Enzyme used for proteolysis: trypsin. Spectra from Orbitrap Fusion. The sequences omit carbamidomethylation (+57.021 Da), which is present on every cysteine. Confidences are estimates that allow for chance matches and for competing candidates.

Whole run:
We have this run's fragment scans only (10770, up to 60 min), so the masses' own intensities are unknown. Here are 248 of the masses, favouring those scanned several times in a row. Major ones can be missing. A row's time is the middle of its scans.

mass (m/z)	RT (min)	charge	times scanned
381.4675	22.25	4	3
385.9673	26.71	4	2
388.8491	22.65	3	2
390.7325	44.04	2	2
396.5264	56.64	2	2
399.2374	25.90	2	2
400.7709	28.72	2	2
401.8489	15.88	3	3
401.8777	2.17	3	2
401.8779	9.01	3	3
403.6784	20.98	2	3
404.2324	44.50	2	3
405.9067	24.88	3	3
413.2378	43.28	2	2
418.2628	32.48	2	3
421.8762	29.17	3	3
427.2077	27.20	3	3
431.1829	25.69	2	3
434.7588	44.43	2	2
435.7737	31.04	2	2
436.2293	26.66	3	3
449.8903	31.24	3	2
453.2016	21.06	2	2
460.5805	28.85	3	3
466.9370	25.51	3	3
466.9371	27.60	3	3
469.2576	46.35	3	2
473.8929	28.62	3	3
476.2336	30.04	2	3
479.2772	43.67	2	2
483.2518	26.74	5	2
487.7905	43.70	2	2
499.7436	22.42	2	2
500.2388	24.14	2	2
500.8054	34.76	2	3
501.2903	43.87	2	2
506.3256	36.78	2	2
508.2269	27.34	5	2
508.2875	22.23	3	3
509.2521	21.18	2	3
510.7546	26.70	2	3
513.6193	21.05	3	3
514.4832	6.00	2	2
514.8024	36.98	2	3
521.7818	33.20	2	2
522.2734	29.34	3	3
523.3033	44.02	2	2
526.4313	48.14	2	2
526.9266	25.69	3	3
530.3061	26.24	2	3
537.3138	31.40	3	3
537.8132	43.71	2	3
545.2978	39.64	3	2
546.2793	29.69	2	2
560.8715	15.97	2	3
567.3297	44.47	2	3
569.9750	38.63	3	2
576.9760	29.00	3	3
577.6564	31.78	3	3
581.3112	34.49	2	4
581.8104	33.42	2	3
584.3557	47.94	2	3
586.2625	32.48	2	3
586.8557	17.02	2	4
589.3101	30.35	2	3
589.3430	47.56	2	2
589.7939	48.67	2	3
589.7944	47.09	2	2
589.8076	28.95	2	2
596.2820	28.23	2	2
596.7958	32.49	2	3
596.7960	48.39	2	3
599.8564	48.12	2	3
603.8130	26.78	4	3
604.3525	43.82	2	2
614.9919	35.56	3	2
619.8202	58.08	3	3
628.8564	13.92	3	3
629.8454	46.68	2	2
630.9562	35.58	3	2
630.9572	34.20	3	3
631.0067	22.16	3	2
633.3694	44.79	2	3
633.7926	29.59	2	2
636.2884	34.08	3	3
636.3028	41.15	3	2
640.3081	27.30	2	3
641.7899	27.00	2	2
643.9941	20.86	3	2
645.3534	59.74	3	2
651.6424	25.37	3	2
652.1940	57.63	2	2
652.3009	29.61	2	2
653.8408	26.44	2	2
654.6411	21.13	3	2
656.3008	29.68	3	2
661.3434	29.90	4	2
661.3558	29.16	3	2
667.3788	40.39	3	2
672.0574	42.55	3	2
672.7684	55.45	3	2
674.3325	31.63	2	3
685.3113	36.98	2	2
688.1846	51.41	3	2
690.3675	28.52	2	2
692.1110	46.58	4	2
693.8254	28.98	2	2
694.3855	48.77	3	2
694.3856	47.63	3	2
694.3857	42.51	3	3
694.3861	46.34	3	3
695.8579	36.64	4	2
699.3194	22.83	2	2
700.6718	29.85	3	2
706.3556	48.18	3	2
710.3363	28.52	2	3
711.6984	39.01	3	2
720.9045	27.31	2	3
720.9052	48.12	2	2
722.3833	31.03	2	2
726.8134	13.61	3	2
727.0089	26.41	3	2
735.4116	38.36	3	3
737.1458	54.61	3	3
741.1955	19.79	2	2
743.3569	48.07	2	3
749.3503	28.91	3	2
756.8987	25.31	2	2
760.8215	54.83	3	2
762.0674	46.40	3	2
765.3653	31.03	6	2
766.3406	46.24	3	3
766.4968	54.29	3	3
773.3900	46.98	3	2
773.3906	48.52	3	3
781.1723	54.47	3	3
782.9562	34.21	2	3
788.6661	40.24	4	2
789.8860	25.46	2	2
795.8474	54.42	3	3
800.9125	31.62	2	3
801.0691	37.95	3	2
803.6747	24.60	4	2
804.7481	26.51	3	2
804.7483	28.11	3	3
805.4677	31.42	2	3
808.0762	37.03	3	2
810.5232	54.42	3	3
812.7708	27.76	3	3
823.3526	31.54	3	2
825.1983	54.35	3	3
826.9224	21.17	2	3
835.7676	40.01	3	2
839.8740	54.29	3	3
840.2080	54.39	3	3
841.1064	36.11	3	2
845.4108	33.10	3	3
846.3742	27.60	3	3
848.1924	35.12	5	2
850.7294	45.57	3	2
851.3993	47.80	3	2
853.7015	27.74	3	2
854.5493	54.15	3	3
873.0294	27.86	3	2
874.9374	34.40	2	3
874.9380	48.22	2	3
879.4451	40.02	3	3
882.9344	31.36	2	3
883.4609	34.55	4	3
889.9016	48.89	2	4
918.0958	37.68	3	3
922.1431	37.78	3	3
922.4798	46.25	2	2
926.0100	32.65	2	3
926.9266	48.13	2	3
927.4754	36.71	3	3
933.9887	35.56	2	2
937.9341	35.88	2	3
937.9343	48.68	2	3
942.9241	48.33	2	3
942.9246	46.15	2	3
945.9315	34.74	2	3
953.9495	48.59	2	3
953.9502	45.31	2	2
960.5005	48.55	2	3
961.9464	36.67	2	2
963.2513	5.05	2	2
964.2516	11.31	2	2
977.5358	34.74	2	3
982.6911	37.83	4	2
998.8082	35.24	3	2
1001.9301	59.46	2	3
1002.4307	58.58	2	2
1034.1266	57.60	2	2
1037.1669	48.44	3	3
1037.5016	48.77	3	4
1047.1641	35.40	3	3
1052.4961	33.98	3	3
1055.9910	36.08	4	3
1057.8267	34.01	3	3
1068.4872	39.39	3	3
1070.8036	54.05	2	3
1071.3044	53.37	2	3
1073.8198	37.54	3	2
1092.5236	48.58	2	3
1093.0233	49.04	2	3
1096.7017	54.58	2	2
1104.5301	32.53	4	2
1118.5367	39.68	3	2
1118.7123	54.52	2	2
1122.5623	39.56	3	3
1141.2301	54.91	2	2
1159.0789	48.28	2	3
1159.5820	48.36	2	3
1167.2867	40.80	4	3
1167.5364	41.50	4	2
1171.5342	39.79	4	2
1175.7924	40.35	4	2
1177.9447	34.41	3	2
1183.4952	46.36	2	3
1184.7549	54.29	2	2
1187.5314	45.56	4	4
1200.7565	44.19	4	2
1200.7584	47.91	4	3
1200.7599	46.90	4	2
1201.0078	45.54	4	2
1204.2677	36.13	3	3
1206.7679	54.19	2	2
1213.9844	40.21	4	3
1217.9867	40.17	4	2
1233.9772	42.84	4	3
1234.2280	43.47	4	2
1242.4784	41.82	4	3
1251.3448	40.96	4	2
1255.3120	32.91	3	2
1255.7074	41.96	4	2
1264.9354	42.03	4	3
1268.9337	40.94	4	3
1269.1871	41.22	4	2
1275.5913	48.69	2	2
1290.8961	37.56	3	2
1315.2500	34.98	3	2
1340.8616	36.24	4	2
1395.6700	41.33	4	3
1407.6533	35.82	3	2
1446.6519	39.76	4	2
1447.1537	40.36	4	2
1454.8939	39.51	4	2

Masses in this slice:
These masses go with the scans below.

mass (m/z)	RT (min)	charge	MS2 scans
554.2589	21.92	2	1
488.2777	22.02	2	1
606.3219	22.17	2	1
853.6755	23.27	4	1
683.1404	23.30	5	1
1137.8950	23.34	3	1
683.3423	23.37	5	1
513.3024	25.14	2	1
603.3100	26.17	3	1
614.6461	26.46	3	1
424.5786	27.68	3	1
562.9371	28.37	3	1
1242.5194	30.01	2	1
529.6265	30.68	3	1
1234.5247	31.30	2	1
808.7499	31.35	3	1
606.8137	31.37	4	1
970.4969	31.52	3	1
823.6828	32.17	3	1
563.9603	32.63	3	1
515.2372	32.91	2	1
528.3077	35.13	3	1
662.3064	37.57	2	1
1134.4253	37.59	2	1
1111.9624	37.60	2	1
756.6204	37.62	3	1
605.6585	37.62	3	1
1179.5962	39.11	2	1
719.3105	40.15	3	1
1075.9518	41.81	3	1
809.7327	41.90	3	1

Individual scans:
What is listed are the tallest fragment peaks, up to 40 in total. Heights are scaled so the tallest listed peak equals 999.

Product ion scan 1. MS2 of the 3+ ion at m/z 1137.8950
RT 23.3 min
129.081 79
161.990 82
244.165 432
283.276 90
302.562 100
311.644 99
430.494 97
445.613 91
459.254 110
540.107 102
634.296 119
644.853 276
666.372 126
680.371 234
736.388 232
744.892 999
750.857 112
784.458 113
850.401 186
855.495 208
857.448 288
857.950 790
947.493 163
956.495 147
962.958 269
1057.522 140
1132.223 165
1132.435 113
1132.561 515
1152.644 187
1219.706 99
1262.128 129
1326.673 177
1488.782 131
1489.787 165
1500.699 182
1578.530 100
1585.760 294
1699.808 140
Best match: APPRPHKAPAQHAEPQPTPEQQQQSSESQPK
Conf.: 0.90
Annotation: 244.165 -> y(2) | 459.254 -> y(4) | 634.296 -> int. PAQHAE | 644.853 -> b(12)++ | 680.371 -> b(13)++ | 736.388 -> b(14)-NH3++ | 744.892 -> b(14)++ | 750.857 -> y(13)++ | 784.458 -> b(7) | 855.495 -> b(8) | 857.448 -> b(16)++ | 947.493 -> b(18)-H2O++ | 956.495 -> b(18)++ | 1132.223 -> precursor-NH3+++ | 1132.561 -> precursor-NH3+++ 13C | 1488.782 -> b(14) | 1489.787 -> b(14) 13C | 1500.699 -> y(13)

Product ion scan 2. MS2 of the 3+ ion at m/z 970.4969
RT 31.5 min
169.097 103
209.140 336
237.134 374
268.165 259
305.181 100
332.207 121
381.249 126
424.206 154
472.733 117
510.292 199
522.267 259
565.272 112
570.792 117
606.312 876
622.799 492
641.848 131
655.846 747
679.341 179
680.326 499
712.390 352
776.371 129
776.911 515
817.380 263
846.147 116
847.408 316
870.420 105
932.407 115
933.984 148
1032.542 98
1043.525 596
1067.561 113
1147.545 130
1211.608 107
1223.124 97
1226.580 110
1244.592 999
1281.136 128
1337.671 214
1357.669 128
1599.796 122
Best match: HVIDSHSAPVPAVLEIPSKDHPYDASK
Conf.: 0.99
Annotation: 169.097 -> int. AP | 209.140 -> a(2) | 237.134 -> b(2) | 268.165 -> int. APV | 305.181 -> y(3) | 332.207 -> b(3)-H2O | 381.249 -> int. PAVL | 424.206 -> b(8)++ | 472.733 -> b(9)++ | 510.292 -> int. PAVLE | 522.267 -> b(10)++ | 565.272 -> int. PSKDH | 570.792 -> b(11)++ | 606.312 -> b(12)++ | 622.799 -> y(11)++ | 655.846 -> b(13)++ | 679.341 -> y(12)++ | 680.326 -> y(6) | 712.390 -> b(14)++ | 776.371 -> b(7) | 776.911 -> b(15)++ | 817.380 -> y(7) | 847.408 -> b(8) | 932.407 -> y(8) | 933.984 -> y(17)++ | 1043.525 -> b(10) | 1067.561 -> y(20)++ | 1147.545 -> y(10) | 1211.608 -> b(12) | 1223.124 -> y(23)++ | 1226.580 -> y(11)-H2O | 1244.592 -> y(11) | 1357.669 -> y(12) | 1599.796 -> y(14)

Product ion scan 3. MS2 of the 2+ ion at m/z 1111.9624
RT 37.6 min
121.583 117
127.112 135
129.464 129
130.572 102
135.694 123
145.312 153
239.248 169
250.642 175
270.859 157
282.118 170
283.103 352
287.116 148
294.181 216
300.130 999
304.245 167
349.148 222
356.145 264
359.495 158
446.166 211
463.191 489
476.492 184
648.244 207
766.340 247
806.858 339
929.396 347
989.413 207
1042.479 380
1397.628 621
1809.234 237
Best match: NGQYMACPEELYDNNEFK isolated at M+1
Conf.: 0.90
Annotation: 282.118 -> b(3)-H2O | 283.103 -> b(3)-NH3 | 294.181 -> y(2) | 300.130 -> b(3) | 349.148 -> int. GQY | 356.145 -> int. PEE | 446.166 -> b(4)-NH3 | 463.191 -> b(4) | 648.244 -> b(6)-NH3 | 766.340 -> y(6) | 929.396 -> y(7) | 1042.479 -> y(8) | 1397.628 -> y(11)

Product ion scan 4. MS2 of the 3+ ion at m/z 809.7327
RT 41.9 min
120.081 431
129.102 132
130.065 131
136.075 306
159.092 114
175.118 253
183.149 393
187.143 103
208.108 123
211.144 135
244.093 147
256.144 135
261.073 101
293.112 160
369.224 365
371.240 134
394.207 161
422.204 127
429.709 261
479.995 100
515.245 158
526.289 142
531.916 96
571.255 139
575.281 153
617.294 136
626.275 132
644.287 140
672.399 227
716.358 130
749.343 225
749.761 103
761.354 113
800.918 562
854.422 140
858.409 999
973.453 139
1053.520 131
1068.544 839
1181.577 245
Best match: LGDTQEPIYENVPLPWQNEGK
Conf.: 0.90
Annotation: 129.102 -> y(1)-H2O | 136.075 -> imm Y | 159.092 -> imm W | 429.709 -> y(7)++ | 515.245 -> b(5) | 575.281 -> y(5) | 617.294 -> int. PIYEN | 626.275 -> b(6)-H2O | 644.287 -> b(6) | 716.358 -> int. PIYENV | 761.354 -> y(6) | 854.422 -> b(8) | 858.409 -> y(7) | 1068.544 -> y(9)

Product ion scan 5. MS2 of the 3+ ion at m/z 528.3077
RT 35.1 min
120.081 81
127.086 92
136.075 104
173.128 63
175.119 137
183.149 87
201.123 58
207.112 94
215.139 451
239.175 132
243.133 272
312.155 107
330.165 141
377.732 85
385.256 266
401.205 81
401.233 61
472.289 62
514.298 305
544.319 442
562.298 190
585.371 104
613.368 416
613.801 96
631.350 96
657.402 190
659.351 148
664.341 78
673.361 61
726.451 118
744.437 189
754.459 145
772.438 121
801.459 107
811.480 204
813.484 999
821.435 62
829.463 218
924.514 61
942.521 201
Best match: LRYEPIGPLGAQLR
Conf.: 0.99
Annotation: 127.086 -> b(2)-NH3++ | 136.075 -> imm Y | 175.119 -> y(1) | 377.732 -> y(7)++ | 544.319 -> y(5) | 562.298 -> b(4) | 657.402 -> y(6) | 659.351 -> b(5) | 744.437 -> a(6) | 754.459 -> y(7) | 772.438 -> b(6) | 801.459 -> a(7) | 811.480 -> y(8) | 829.463 -> b(7)

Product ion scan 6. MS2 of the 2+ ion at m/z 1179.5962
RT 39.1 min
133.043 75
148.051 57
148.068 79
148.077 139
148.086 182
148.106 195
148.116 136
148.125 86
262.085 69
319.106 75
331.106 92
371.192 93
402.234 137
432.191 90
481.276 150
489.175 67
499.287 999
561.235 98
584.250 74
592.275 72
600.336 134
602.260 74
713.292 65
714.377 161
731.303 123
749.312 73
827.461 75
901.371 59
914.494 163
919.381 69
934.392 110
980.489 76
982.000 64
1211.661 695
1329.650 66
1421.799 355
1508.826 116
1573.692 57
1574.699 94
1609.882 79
Best match: STCTGLETSPIPSLSINTPPGTK
Conf.: 0.90
Annotation: 133.043 -> imm C(cam) | 262.085 -> int. TC | 319.106 -> int. CTG | 331.106 -> b(3)-H2O | 402.234 -> y(4) | 432.191 -> int. CTGL | 481.276 -> y(5)-H2O | 489.175 -> b(5)-H2O | 499.287 -> y(5) | 600.336 -> y(6) | 602.260 -> b(6)-H2O | 714.377 -> y(7) | 731.303 -> b(7)-H2O | 749.312 -> b(7) | 827.461 -> y(8) | 914.494 -> y(9) | 919.381 -> b(9)-H2O | 1211.661 -> y(12) | 1421.799 -> y(14) | 1508.826 -> y(15) | 1609.882 -> y(16)

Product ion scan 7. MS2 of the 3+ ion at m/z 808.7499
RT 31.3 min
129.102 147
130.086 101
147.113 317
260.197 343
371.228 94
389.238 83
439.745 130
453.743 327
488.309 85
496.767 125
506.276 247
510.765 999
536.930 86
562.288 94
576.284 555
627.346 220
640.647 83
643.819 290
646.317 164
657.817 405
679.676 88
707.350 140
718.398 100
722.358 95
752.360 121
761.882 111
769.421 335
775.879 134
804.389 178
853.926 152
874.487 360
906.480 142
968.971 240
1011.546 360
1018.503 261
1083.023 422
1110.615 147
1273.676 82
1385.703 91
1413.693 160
Best match: IIREDAAHNMYVHGVTEVEIK
Conf.: 0.99
Annotation: 129.102 -> y(1)-H2O | 130.086 -> y(1)-NH3 | 147.113 -> y(1) | 260.197 -> y(2) | 371.228 -> y(3)-H2O | 389.238 -> y(3) | 453.743 -> b(8)++ | 488.309 -> y(4) | 506.276 -> y(9)++ | 510.765 -> b(9)++ | 576.284 -> b(10)++ | 627.346 -> b(5) | 657.817 -> b(11)++ | 707.350 -> b(12)++ | 718.398 -> y(6) | 769.421 -> b(7) | 775.879 -> b(13)++ | 804.389 -> b(14)++ | 853.926 -> b(15)++ | 874.487 -> y(8) | 906.480 -> b(8) | 968.971 -> b(17)++ | 1011.546 -> y(9) | 1018.503 -> b(18)++ | 1083.023 -> b(19)++ | 1110.615 -> y(10) | 1273.676 -> y(11) | 1385.703 -> a(12) | 1413.693 -> b(12)

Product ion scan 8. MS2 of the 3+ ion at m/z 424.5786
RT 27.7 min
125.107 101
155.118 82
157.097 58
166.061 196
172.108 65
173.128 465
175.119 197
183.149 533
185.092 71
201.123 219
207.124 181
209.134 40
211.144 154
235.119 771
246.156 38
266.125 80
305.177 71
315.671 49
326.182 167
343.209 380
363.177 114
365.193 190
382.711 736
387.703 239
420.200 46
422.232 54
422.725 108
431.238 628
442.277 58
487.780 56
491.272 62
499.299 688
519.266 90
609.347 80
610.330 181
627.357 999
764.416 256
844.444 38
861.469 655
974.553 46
Best match: LSPLPHQGVPAR
Conf.: 0.99
Annotation: 157.097 -> int. GV | 172.108 -> y(3)++ | 173.128 -> a(2) | 175.119 -> y(1) | 183.149 -> int. PL-CO | 185.092 -> int. SP | 201.123 -> b(2) | 207.124 -> int. PH-CO | 211.144 -> int. PL | 235.119 -> int. PH | 246.156 -> y(2) | 266.125 -> int. HQ | 326.182 -> y(3)-NH3 | 343.209 -> y(3) | 363.177 -> int. PHQ | 382.711 -> y(7)++ | 420.200 -> int. PHQG | 422.725 -> y(8)-NH3++ | 431.238 -> y(8)++ | 442.277 -> y(4) | 487.780 -> y(9)++ | 499.299 -> y(5) | 519.266 -> int. PHQGV | 610.330 -> y(6)-NH3 | 627.357 -> y(6) | 764.416 -> y(7) | 844.444 -> y(8)-NH3 | 861.469 -> y(8) | 974.553 -> y(9)

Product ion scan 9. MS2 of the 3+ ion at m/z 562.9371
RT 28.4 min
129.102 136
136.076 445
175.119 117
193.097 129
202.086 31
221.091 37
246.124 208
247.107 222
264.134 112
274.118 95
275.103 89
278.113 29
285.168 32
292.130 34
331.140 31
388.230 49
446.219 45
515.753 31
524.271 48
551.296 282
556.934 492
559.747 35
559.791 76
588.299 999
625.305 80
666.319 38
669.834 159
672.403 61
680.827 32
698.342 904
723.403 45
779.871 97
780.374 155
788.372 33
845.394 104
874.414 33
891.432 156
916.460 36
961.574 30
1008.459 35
Best match: QYGYGARPQDYGGVR
Conf.: 0.99
Annotation: 136.076 -> imm Y | 175.119 -> y(1) | 193.097 -> int. YG-CO | 221.091 -> int. YG | 264.134 -> a(2) | 274.118 -> b(2)-H2O | 275.103 -> b(2)-NH3 | 278.113 -> int. GYG | 285.168 -> int. GAR | 292.130 -> b(2) | 331.140 -> b(3)-H2O | 388.230 -> y(4) | 446.219 -> y(8)++ | 515.753 -> y(9)-NH3++ | 524.271 -> y(9)++ | 551.296 -> y(5) | 556.934 -> precursor-H2O+++ | 559.747 -> b(10)-H2O++ | 559.791 -> y(10)++ | 588.299 -> y(11)++ | 666.319 -> y(6) | 669.834 -> y(12)++ | 698.342 -> y(13)++ | 779.871 -> y(14)++ | 780.374 -> y(14)++ 13C | 874.414 -> y(8)-NH3 | 891.432 -> y(8)

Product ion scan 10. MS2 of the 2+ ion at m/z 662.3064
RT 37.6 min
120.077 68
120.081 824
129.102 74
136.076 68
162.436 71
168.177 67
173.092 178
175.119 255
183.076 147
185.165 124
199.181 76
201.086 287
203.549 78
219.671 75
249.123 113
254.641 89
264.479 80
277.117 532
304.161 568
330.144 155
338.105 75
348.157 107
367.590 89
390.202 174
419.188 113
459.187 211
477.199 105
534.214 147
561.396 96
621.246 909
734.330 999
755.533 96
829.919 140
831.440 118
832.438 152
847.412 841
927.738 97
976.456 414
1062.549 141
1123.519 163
Best match: EAFELLSDDER
Conf.: 0.99
Annotation: 120.081 -> imm F | 173.092 -> a(2) | 175.119 -> y(1) | 183.076 -> b(2)-H2O | 201.086 -> b(2) | 249.123 -> int. FE-CO | 277.117 -> int. FE | 304.161 -> y(2) | 330.144 -> b(3)-H2O | 348.157 -> b(3) | 390.202 -> int. FEL | 419.188 -> y(3) | 459.187 -> b(4)-H2O | 477.199 -> b(4) | 534.214 -> y(4) | 621.246 -> y(5) | 734.330 -> y(6) | 847.412 -> y(7) | 976.456 -> y(8) | 1123.519 -> y(9)

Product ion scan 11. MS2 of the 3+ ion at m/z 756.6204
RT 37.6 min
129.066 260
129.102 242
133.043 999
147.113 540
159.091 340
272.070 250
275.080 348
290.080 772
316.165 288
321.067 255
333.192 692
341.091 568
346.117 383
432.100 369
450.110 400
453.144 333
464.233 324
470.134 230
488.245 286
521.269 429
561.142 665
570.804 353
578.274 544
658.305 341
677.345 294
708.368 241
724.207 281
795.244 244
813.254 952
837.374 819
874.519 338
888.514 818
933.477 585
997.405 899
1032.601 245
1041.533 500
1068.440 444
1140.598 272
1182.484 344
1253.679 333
Best match: ECCEYAICNACCVNMWK
Conf.: 0.99
Annotation: 129.102 -> y(1)-H2O | 133.043 -> imm C(cam) | 147.113 -> y(1) | 159.091 -> imm W | 272.070 -> b(2)-H2O | 275.080 -> int. CN | 290.080 -> b(2) | 316.165 -> y(2)-NH3 | 321.067 -> int. CC | 333.192 -> y(2) | 346.117 -> int. CNA | 432.100 -> b(3)-H2O | 450.110 -> b(3) | 453.144 -> int. CEY | 464.233 -> y(3) | 561.142 -> b(4)-H2O | 578.274 -> y(4) | 677.345 -> y(5) | 724.207 -> b(5)-H2O | 795.244 -> b(6)-H2O | 813.254 -> b(6) | 837.374 -> y(6) | 997.405 -> y(7) | 1068.440 -> y(8) | 1182.484 -> y(9)

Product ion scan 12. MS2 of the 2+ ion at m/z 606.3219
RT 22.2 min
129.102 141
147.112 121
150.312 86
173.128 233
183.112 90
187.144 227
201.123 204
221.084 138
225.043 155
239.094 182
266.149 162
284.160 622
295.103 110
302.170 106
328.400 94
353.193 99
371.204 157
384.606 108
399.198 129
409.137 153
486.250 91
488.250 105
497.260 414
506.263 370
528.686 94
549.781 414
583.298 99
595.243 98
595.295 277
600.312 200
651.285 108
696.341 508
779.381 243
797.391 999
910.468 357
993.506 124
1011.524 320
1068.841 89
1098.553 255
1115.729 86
Best match: ISTLTTSHSHK
Conf.: 0.99
Annotation: 129.102 -> y(1)-H2O | 147.112 -> y(1) | 173.128 -> a(2) | 183.112 -> b(2)-H2O | 201.123 -> b(2) | 284.160 -> b(3)-H2O | 302.170 -> b(3) | 353.193 -> y(3)-H2O | 371.204 -> y(3) | 399.198 -> y(7)++ | 497.260 -> y(9)-H2O++ | 506.263 -> y(9)++ | 549.781 -> y(10)++ | 595.295 -> y(5) | 696.341 -> y(6) | 779.381 -> y(7)-H2O | 797.391 -> y(7) | 910.468 -> y(8) | 993.506 -> y(9)-H2O | 1011.524 -> y(9) | 1098.553 -> y(10)

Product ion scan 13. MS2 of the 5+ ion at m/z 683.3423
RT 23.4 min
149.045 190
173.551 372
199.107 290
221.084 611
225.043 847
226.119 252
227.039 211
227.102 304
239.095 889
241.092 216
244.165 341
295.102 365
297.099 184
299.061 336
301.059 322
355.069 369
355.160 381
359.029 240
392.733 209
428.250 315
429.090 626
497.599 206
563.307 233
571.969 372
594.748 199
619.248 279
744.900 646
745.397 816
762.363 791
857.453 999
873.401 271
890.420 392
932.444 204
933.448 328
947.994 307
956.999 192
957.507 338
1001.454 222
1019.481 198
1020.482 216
Best match: APPRPHKAPAQHAEPQPTPEQQQQSSESQPK isolated at M+1
Conf.: 0.60
Annotation: 244.165 -> y(2) | 355.160 -> int. EPQ | 392.733 -> b(7)++ | 428.250 -> b(8)++ | 571.969 -> b(16)+++ | 744.900 -> b(14)++ | 745.397 -> b(14)++ 13C | 762.363 -> y(7) | 857.453 -> b(16)++ | 873.401 -> y(8)-NH3 | 890.420 -> y(8) | 947.994 -> b(18)-NH3++ | 1001.454 -> y(9)-NH3

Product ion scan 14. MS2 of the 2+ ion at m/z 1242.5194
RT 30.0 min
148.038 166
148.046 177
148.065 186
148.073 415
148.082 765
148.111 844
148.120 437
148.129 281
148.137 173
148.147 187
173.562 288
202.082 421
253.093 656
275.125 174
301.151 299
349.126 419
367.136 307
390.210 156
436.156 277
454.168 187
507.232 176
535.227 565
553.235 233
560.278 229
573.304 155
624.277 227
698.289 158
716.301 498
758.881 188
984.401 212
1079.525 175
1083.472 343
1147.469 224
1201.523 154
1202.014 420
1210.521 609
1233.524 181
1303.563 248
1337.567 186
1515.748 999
Best match: HDNSVYTSNYGVYGSTDM(+15.99)SSQR
Conf.: 0.90
Annotation: 253.093 -> b(2) | 301.151 -> int. NSV | 349.126 -> b(3)-H2O | 367.136 -> b(3) | 390.210 -> y(3) | 436.156 -> b(4)-H2O | 454.168 -> b(4) | 535.227 -> b(5)-H2O | 553.235 -> b(5) | 560.278 -> y(5)-CH4SO | 624.277 -> y(5) | 698.289 -> b(6)-H2O | 716.301 -> b(6) | 984.401 -> y(9) | 1083.472 -> y(10)-CH4SO | 1147.469 -> y(10) | 1210.521 -> precursor-CH4SO++ | 1233.524 -> precursor-H2O++ | 1303.563 -> y(12) | 1337.567 -> b(12)

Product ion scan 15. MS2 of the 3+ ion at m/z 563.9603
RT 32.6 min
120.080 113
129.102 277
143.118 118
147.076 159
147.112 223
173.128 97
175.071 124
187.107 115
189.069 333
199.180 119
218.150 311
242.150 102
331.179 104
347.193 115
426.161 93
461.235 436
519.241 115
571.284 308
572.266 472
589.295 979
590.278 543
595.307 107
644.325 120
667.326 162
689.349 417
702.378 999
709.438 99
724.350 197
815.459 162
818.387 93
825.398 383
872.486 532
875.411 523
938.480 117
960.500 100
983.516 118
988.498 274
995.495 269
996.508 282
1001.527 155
Best match: SSTKDAVEGLIQNEAK
Conf.: 0.99
Annotation: 129.102 -> y(1)-H2O | 147.076 -> a(2) | 147.112 -> y(1) | 175.071 -> b(2) | 218.150 -> y(2) | 242.150 -> int. IQ | 347.193 -> y(3) | 461.235 -> y(4) | 519.241 -> b(5) | 571.284 -> y(5)-H2O | 572.266 -> b(6)-H2O | 589.295 -> y(5) | 590.278 -> b(6) | 689.349 -> b(7) | 702.378 -> y(6) | 815.459 -> y(7) | 818.387 -> b(8) | 872.486 -> y(8) | 875.411 -> b(9) | 960.500 -> a(10) | 983.516 -> y(9)-H2O | 988.498 -> b(10) | 1001.527 -> y(9)

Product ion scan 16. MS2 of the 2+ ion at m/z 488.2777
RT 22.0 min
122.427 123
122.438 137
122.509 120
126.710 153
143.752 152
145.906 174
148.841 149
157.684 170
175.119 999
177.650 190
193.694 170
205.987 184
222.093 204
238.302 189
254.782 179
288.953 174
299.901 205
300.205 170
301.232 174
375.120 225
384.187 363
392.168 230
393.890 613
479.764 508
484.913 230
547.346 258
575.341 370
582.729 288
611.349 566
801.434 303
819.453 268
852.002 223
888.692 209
Best match: RAHPLPER
Conf.: 0.95
Annotation: 175.119 -> y(1) | 384.187 -> y(3)-NH3 | 479.764 -> precursor-NH3++ | 547.346 -> a(5) | 575.341 -> b(5) | 611.349 -> y(5) | 801.434 -> b(7) | 819.453 -> y(7)

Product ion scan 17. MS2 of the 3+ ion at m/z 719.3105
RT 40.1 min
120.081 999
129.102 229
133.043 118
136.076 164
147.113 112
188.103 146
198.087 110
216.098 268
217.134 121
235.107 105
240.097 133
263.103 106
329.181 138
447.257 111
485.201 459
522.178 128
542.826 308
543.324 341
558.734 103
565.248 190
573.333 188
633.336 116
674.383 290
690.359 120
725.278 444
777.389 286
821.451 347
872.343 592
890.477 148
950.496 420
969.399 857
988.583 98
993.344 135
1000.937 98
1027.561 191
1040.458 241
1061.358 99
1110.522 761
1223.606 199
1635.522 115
Best match: EKYIEDFDFPFCDESSK
Conf.: 0.90
Annotation: 120.081 -> imm F | 129.102 -> y(1)-H2O | 133.043 -> imm C(cam) | 136.076 -> imm Y | 147.113 -> y(1) | 235.107 -> int. DF-CO | 263.103 -> int. DF | 485.201 -> y(8)++ | 558.734 -> y(9)++ | 565.248 -> y(5) | 725.278 -> y(6) | 872.343 -> y(7) | 969.399 -> y(8) | 1040.458 -> b(8)

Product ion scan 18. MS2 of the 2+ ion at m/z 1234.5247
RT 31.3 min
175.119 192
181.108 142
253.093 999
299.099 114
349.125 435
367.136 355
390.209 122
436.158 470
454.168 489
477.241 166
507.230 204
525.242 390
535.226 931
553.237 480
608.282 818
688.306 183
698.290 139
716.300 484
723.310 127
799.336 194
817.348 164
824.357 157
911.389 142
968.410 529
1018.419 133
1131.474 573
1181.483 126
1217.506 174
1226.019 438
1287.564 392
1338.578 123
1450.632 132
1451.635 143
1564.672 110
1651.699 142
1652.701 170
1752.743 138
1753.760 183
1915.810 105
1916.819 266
Compared with scan 14, this peptide measures about 15.99 Da lighter. The peaks in common include scan 14's b(2), b(3), b(4), b(5), b(6) and y(3). Moved by the same mass: scan 14's y(5) to 608.282, y(9) to 968.410, y(10) to 1131.474, y(12) to 1287.564.
Best match: HDNSVYTSNYGVYGSTDMSSQR
Conf.: 0.99
Annotation: 175.119 -> y(1) | 253.093 -> b(2) | 349.125 -> b(3)-H2O | 367.136 -> b(3) | 390.209 -> y(3) | 436.158 -> b(4)-H2O | 454.168 -> b(4) | 477.241 -> y(4) | 525.242 -> a(5) | 535.226 -> b(5)-H2O | 553.237 -> b(5) | 608.282 -> y(5) | 688.306 -> a(6) | 698.290 -> b(6)-H2O | 716.300 -> b(6) | 723.310 -> y(6) | 799.336 -> b(7)-H2O | 817.348 -> b(7) | 824.357 -> y(7) | 911.389 -> y(8) | 968.410 -> y(9) | 1018.419 -> b(9) | 1131.474 -> y(10) | 1181.483 -> b(10) | 1226.019 -> precursor-NH3++ | 1287.564 -> y(12) | 1450.632 -> y(13) | 1451.635 -> y(13) 13C | 1564.672 -> y(14) | 1651.699 -> y(15) | 1652.701 -> y(15) 13C | 1752.743 -> y(16) | 1753.760 -> y(16) 13C | 1915.810 -> y(17)

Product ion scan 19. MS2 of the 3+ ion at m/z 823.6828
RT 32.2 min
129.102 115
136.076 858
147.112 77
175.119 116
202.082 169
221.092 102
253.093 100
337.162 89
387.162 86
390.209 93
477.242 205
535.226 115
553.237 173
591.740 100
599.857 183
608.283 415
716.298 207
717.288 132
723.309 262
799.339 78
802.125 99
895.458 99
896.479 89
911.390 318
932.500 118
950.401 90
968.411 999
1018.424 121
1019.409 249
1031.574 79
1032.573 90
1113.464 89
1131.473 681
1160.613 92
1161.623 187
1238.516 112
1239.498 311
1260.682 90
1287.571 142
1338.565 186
Against scan 18, this peptide measures about 0.99 Da heavier. Recurring here: scan 18's y(3), y(4), y(5), y(6), y(8), y(9), y(10) and y(12). Moved by the same mass: that scan's b(9) to 1019.409.
Best match: HDNSVYTSN(+0.98)YGVYGSTDMSSQR
Conf.: 0.90
Annotation: 136.076 -> imm Y | 175.119 -> y(1) | 202.082 -> int. NS | 221.092 -> int. YG | 253.093 -> b(2) | 390.209 -> y(3) | 477.242 -> y(4) | 535.226 -> b(5)-H2O | 553.237 -> b(5) | 591.740 -> b(10)++ | 608.283 -> y(5) | 716.298 -> b(6) | 723.309 -> y(6) | 799.339 -> b(7)-H2O | 911.390 -> y(8) | 950.401 -> y(9)-H2O | 968.411 -> y(9) | 1019.409 -> b(9) | 1113.464 -> y(10)-H2O | 1131.473 -> y(10) | 1239.498 -> b(11) | 1287.571 -> y(12) | 1338.565 -> b(12)

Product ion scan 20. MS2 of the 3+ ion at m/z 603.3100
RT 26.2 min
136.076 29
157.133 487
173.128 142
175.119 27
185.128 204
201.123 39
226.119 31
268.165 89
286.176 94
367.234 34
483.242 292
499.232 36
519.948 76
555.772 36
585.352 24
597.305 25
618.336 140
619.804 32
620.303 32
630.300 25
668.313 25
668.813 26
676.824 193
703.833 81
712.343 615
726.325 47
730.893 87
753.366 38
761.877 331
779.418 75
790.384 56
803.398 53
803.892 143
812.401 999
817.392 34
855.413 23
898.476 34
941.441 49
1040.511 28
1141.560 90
Best match: AITVANQIRDQDHNGR
Conf.: 0.99
Annotation: 157.133 -> a(2) | 173.128 -> int. TV-CO | 175.119 -> y(1) | 185.128 -> b(2) | 201.123 -> int. TV | 268.165 -> b(3)-H2O | 286.176 -> b(3) | 367.234 -> b(4)-H2O | 483.242 -> y(4) | 499.232 -> y(8)++ | 555.772 -> y(9)++ | 597.305 -> precursor-H2O+++ | 619.804 -> y(10)++ | 620.303 -> y(10)++ 13C | 668.313 -> y(11)-NH3++ | 668.813 -> y(11)-NH3++ 13C | 676.824 -> y(11)++ | 703.833 -> y(12)-NH3++ | 712.343 -> y(12)++ | 726.325 -> y(6) | 753.366 -> y(13)-NH3++ | 761.877 -> y(13)++ | 803.398 -> y(14)-H2O++ | 803.892 -> y(14)-NH3++ | 812.401 -> y(14)++

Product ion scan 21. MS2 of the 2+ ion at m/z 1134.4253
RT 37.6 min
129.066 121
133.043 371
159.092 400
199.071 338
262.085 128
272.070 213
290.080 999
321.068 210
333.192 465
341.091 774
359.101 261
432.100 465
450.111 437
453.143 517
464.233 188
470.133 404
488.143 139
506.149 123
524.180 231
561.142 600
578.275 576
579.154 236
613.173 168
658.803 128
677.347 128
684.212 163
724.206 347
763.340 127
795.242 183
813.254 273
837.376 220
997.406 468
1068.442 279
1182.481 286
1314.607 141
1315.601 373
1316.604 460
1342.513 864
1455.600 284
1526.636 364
The same neutral mass as scan 11, in a different charge state and at about the same time. The peaks in common include scan 11's y(2), y(3), y(4), y(5), y(6), y(7), y(8) and y(9).
Best match: ECCEYAICNACCVNMWK
Conf.: 0.99
Annotation: 133.043 -> imm C(cam) | 159.092 -> imm W | 262.085 -> a(2) | 272.070 -> b(2)-H2O | 290.080 -> b(2) | 321.068 -> int. CC | 333.192 -> y(2) | 432.100 -> b(3)-H2O | 450.111 -> b(3) | 453.143 -> int. CEY | 464.233 -> y(3) | 506.149 -> int. CNAC | 524.180 -> int. CEYA | 561.142 -> b(4)-H2O | 578.275 -> y(4) | 579.154 -> b(4) | 613.173 -> int. CCEY | 677.347 -> y(5) | 724.206 -> b(5)-H2O | 795.242 -> b(6)-H2O | 813.254 -> b(6) | 837.376 -> y(6) | 997.406 -> y(7) | 1068.442 -> y(8) | 1182.481 -> y(9) | 1342.513 -> y(10) | 1455.600 -> y(11) | 1526.636 -> y(12)

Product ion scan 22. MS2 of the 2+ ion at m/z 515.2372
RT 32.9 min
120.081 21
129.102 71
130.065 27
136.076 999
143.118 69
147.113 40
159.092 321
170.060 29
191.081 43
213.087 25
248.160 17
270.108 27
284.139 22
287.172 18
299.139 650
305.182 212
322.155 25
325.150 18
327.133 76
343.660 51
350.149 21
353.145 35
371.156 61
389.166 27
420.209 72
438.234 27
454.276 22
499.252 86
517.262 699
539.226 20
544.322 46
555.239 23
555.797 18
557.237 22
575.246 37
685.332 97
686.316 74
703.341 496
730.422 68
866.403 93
Best match: YYWPDGTK
Conf.: 0.99
Annotation: 129.102 -> y(1)-H2O | 136.076 -> imm Y | 147.113 -> y(1) | 159.092 -> imm W | 213.087 -> int. PD | 248.160 -> y(2) | 270.108 -> int. PDG | 284.139 -> int. WP | 287.172 -> y(3)-H2O | 299.139 -> a(2) | 305.182 -> y(3) | 322.155 -> int. YW-CO | 327.133 -> b(2) | 343.660 -> y(6)-NH3++ | 350.149 -> int. YW | 371.156 -> int. PDGT | 420.209 -> y(4) | 499.252 -> y(5)-H2O | 517.262 -> y(5) | 685.332 -> y(6)-H2O | 686.316 -> y(6)-NH3 | 703.341 -> y(6) | 866.403 -> y(7)

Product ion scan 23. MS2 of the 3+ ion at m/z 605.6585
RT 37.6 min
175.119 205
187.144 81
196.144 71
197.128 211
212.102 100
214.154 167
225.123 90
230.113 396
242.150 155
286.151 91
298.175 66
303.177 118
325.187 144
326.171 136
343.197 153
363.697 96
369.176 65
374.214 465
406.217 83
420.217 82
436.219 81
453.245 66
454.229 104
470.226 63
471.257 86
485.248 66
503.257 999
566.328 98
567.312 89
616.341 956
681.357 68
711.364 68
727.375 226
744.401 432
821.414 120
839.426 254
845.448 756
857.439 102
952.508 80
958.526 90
Best match: QLTQIDGTLTQIEAQR
Conf.: 0.99
Annotation: 175.119 -> y(1) | 212.102 -> int. TQ-H2O | 214.154 -> a(2) | 225.123 -> b(2)-NH3 | 230.113 -> int. TQ | 242.150 -> b(2) | 286.151 -> y(2)-NH3 | 303.177 -> y(2) | 325.187 -> b(3)-H2O | 326.171 -> b(3)-NH3 | 343.197 -> b(3) | 363.697 -> y(6)-H2O++ | 374.214 -> y(3) | 453.245 -> b(4)-H2O | 454.229 -> b(4)-NH3 | 471.257 -> b(4) | 485.248 -> y(4)-H2O | 503.257 -> y(4) | 566.328 -> b(5)-H2O | 567.312 -> b(5)-NH3 | 616.341 -> y(5) | 681.357 -> b(6)-H2O | 727.375 -> y(6)-NH3 | 744.401 -> y(6) | 839.426 -> b(8)-H2O | 845.448 -> y(7) | 857.439 -> b(8) | 952.508 -> b(9)-H2O | 958.526 -> y(8)

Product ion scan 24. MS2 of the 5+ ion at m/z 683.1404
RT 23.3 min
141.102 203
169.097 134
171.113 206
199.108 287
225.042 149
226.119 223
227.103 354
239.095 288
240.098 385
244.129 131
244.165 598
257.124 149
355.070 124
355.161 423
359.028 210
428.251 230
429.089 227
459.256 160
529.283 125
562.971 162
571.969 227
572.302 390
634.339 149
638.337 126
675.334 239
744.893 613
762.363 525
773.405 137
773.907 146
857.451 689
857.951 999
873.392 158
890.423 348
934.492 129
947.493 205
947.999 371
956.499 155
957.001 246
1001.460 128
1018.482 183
The same neutral mass as scan 1, at another charge and at about the same time. Recurring here: scan 1's b(14)++, b(16)++, b(18)++, y(2) and y(4).
Best match: APPRPHKAPAQHAEPQPTPEQQQQSSESQPK
Conf.: 0.90
Annotation: 141.102 -> a(2) | 169.097 -> b(2) | 171.113 -> int. PT-CO | 199.108 -> int. PT | 226.119 -> int. PQ | 227.103 -> int. EP | 244.165 -> y(2) | 257.124 -> int. QQ | 355.161 -> int. EPQ | 428.251 -> b(8)++ | 459.256 -> y(4) | 529.283 -> b(15)+++ | 571.969 -> b(16)+++ | 572.302 -> b(16)+++ 13C | 675.334 -> y(6) | 744.893 -> b(14)++ | 762.363 -> y(7) | 857.451 -> b(16)++ | 857.951 -> b(16)++ 13C | 873.392 -> y(8)-NH3 | 890.423 -> y(8) | 947.493 -> b(18)-H2O++ | 947.999 -> b(18)-H2O++ 13C | 956.499 -> b(18)++ | 957.001 -> b(18)++ 13C | 1001.460 -> y(9)-NH3 | 1018.482 -> y(9)

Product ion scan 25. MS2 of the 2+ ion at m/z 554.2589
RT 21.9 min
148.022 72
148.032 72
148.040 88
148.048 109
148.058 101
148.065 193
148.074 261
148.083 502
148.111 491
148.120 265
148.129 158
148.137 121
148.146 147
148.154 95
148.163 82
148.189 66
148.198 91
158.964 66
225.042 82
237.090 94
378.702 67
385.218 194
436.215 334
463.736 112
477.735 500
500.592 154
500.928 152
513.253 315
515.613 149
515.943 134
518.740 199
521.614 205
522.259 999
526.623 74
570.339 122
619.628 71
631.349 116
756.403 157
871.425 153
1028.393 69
Best match: RLDGKGEDM(+15.99)A
Conf.: 0.90
Annotation: 237.090 -> y(2) | 378.702 -> b(7)++ | 385.218 -> b(3) | 436.215 -> b(8)++ | 522.259 -> precursor-CH4SO++ | 570.339 -> b(5) | 756.403 -> b(7) | 871.425 -> b(8)

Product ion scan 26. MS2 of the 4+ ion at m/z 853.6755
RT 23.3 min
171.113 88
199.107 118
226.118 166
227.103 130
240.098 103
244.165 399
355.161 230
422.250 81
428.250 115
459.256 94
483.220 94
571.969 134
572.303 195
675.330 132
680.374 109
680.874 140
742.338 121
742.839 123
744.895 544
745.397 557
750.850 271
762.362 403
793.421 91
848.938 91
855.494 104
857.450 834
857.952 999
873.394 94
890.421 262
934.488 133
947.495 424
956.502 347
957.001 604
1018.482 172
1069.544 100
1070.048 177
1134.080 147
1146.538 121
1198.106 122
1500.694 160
Same neutral mass as scan 24, in a different charge state and at about the same time. Recurring here: that scan's b(16)+++, b(18)++, y(2), y(4), y(6), y(7), y(8) and y(9).
Best match: APPRPHKAPAQHAEPQPTPEQQQQSSESQPK
Conf.: 0.99
Annotation: 171.113 -> int. PT-CO | 199.107 -> int. PT | 226.118 -> int. PQ | 227.103 -> int. EP | 244.165 -> y(2) | 355.161 -> int. EPQ | 422.250 -> b(4) | 428.250 -> b(8)++ | 459.256 -> y(4) | 483.220 -> int. PEQQ | 571.969 -> b(16)+++ | 572.303 -> b(16)+++ 13C | 675.330 -> y(6) | 680.374 -> b(13)++ | 680.874 -> b(13)++ 13C | 742.338 -> y(13)-NH3++ | 742.839 -> y(13)-NH3++ 13C | 744.895 -> b(14)++ | 745.397 -> b(14)++ 13C | 750.850 -> y(13)++ | 762.362 -> y(7) | 793.421 -> b(15)++ | 848.938 -> b(16)-NH3++ | 855.494 -> b(8) | 857.450 -> b(16)++ | 857.952 -> b(16)++ 13C | 873.394 -> y(8)-NH3 | 890.421 -> y(8) | 947.495 -> b(18)-H2O++ | 956.502 -> b(18)++ | 957.001 -> b(18)++ 13C | 1018.482 -> y(9) | 1069.544 -> b(20)++ | 1070.048 -> b(20)++ 13C | 1146.538 -> y(10) | 1500.694 -> y(13)

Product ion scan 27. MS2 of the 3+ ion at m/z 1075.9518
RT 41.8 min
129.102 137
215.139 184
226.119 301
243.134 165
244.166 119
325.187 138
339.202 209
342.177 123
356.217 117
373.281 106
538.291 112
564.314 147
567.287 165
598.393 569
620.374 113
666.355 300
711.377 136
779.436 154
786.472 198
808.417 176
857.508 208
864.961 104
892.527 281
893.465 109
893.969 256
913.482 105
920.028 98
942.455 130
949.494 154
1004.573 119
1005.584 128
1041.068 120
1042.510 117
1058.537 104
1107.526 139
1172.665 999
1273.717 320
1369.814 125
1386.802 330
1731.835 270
Best match: LSKPQPQLPLAPVQQNVLTPAFASTPQLLK isolated at M+1
Conf.: 0.90
Annotation: 129.102 -> y(1)-H2O | 215.139 -> int. LT | 226.119 -> int. PQ | 325.187 -> int. PVQ | 339.202 -> int. PQL | 342.177 -> int. QNV | 373.281 -> y(3) | 564.314 -> int. PQPQL | 567.287 -> int. PVQQN | 598.393 -> y(5) | 620.374 -> int. PQLPLA | 666.355 -> int. PVQQNV | 779.436 -> b(7) | 786.472 -> y(7) | 857.508 -> y(8) | 892.527 -> b(8) | 920.028 -> b(17)++ | 1004.573 -> y(9) | 1005.584 -> y(9) 13C | 1172.665 -> y(11) | 1273.717 -> y(12) | 1369.814 -> b(13) | 1386.802 -> y(13)

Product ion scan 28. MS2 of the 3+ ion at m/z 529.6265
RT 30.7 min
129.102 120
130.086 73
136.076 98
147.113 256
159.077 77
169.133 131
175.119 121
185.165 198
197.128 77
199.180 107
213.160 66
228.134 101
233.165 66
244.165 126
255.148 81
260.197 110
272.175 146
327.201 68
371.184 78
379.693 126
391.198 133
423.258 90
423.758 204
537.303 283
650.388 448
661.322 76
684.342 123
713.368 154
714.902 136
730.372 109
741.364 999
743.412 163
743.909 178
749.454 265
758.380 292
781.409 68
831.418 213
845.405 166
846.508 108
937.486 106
Best match: TGARPSGGGPVINYLK
Conf.: 0.99
Annotation: 129.102 -> y(1)-H2O | 130.086 -> y(1)-NH3 | 136.076 -> imm Y | 147.113 -> y(1) | 159.077 -> b(2) | 169.133 -> int. PV-CO | 185.165 -> int. VI-CO | 197.128 -> int. PV | 213.160 -> int. VI | 228.134 -> int. IN | 260.197 -> y(2) | 327.201 -> int. VIN | 371.184 -> b(9)++ | 391.198 -> int. INY | 423.258 -> y(3) | 423.758 -> y(7)++ | 537.303 -> y(4) | 650.388 -> y(5) | 684.342 -> b(8) | 713.368 -> a(9) | 714.902 -> y(14)++ | 741.364 -> b(9) | 743.412 -> y(15)++ | 743.909 -> y(15)++ 13C | 749.454 -> y(6) | 846.508 -> y(7) | 937.486 -> b(11)

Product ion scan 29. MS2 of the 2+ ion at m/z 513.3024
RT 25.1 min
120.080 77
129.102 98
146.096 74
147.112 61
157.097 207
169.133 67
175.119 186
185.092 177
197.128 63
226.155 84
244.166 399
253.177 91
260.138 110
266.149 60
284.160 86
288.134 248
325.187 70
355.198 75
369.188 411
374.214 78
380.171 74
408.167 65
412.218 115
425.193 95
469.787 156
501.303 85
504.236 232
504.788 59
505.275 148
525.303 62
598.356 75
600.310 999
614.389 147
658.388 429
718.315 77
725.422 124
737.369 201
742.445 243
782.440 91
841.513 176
Best match: SPVQIKEPK
Conf.: 0.99
Annotation: 129.102 -> y(1)-H2O | 147.112 -> y(1) | 157.097 -> a(2) | 185.092 -> b(2) | 226.155 -> y(2)-H2O | 244.166 -> y(2) | 266.149 -> b(3)-H2O | 284.160 -> b(3) | 325.187 -> int. PVQ | 355.198 -> y(3)-H2O | 412.218 -> b(4) | 469.787 -> y(8)++ | 501.303 -> y(4) | 504.788 -> precursor-NH3++ | 525.303 -> b(5) | 614.389 -> y(5) | 725.422 -> y(6)-NH3 | 742.445 -> y(6) | 782.440 -> b(7) | 841.513 -> y(7)

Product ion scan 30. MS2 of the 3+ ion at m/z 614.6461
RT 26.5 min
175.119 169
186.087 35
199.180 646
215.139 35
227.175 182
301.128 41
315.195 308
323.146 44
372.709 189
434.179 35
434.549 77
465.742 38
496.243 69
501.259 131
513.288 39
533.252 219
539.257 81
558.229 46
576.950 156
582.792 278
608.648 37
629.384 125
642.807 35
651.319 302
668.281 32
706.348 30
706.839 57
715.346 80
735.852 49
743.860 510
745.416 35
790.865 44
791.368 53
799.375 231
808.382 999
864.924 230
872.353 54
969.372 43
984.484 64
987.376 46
Best match: LIEGQHYAADDVAQRR
Conf.: 0.99
Annotation: 175.119 -> y(1) | 186.087 -> int. GQ | 199.180 -> a(2) | 227.175 -> b(2) | 301.128 -> int. HY | 315.195 -> y(5)++ | 323.146 -> int. GQH | 372.709 -> y(6)++ | 465.742 -> y(8)++ | 496.243 -> y(13)+++ | 501.259 -> y(9)++ | 513.288 -> y(4)-NH3 | 539.257 -> y(14)+++ | 576.950 -> y(15)+++ | 582.792 -> y(10)++ | 608.648 -> precursor-H2O+++ | 629.384 -> y(5) | 642.807 -> y(11)-NH3++ | 651.319 -> y(11)++ | 706.348 -> y(12)-H2O++ | 706.839 -> y(12)-NH3++ | 715.346 -> y(12)++ | 743.860 -> y(13)++ | 799.375 -> y(14)-H2O++ | 808.382 -> y(14)++ | 864.924 -> y(15)++ | 984.484 -> y(9)-NH3

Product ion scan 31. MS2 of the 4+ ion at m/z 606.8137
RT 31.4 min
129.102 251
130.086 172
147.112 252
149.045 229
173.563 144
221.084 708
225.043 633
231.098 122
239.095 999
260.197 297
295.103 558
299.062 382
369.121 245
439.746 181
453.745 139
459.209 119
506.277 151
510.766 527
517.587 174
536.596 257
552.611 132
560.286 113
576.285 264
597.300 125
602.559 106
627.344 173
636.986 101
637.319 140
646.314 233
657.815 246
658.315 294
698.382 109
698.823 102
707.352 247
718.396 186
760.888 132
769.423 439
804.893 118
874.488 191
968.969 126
Same neutral mass as scan 7, at another charge and at about the same time. The peaks in common include scan 7's b(11)++, b(12)++, b(17)++, y(1), y(2), y(6), y(8) and y(9)++.
Best match: IIREDAAHNMYVHGVTEVEIK
Conf.: 0.99
Annotation: 129.102 -> y(1)-H2O | 130.086 -> y(1)-NH3 | 147.112 -> y(1) | 231.098 -> int. TE | 260.197 -> y(2) | 453.745 -> b(8)++ | 459.209 -> int. TEVE | 506.277 -> y(9)++ | 510.766 -> b(9)++ | 517.587 -> b(13)+++ | 536.596 -> b(14)+++ | 552.611 -> y(14)+++ | 576.285 -> b(10)++ | 602.559 -> precursor-NH3++++ | 627.344 -> b(5) | 646.314 -> b(17)+++ | 657.815 -> b(11)++ | 658.315 -> b(11)++ 13C | 698.382 -> b(6) | 707.352 -> b(12)++ | 718.396 -> y(6) | 769.423 -> b(7) | 874.488 -> y(8) | 968.969 -> b(17)++

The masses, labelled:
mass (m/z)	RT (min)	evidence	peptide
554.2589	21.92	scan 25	RLDGKGEDM(+15.99)A
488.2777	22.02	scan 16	RAHPLPER
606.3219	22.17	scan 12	ISTLTTSHSHK
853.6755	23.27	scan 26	APPRPHKAPAQHAEPQPTPEQQQQSSESQPK
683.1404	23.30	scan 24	APPRPHKAPAQHAEPQPTPEQQQQSSESQPK
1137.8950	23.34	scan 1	APPRPHKAPAQHAEPQPTPEQQQQSSESQPK
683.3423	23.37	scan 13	APPRPHKAPAQHAEPQPTPEQQQQSSESQPK isolated at M+1 (uncertain)
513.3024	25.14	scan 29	SPVQIKEPK
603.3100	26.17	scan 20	AITVANQIRDQDHNGR
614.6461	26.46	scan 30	LIEGQHYAADDVAQRR
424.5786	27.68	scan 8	LSPLPHQGVPAR
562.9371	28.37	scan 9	QYGYGARPQDYGGVR
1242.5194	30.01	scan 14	HDNSVYTSNYGVYGSTDM(+15.99)SSQR
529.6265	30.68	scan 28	TGARPSGGGPVINYLK
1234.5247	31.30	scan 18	HDNSVYTSNYGVYGSTDMSSQR
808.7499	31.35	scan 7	IIREDAAHNMYVHGVTEVEIK
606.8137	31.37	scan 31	IIREDAAHNMYVHGVTEVEIK
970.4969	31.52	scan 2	HVIDSHSAPVPAVLEIPSKDHPYDASK
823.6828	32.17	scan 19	HDNSVYTSN(+0.98)YGVYGSTDMSSQR
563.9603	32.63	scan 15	SSTKDAVEGLIQNEAK
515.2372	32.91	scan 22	YYWPDGTK
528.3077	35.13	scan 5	LRYEPIGPLGAQLR
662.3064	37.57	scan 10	EAFELLSDDER
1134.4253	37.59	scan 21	ECCEYAICNACCVNMWK
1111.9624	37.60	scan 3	NGQYMACPEELYDNNEFK isolated at M+1
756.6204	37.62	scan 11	ECCEYAICNACCVNMWK
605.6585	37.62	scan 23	QLTQIDGTLTQIEAQR
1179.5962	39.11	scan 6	STCTGLETSPIPSLSINTPPGTK
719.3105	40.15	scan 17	EKYIEDFDFPFCDESSK
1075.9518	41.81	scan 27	LSKPQPQLPLAPVQQNVLTPAFASTPQLLK isolated at M+1
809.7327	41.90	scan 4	LGDTQEPIYENVPLPWQNEGK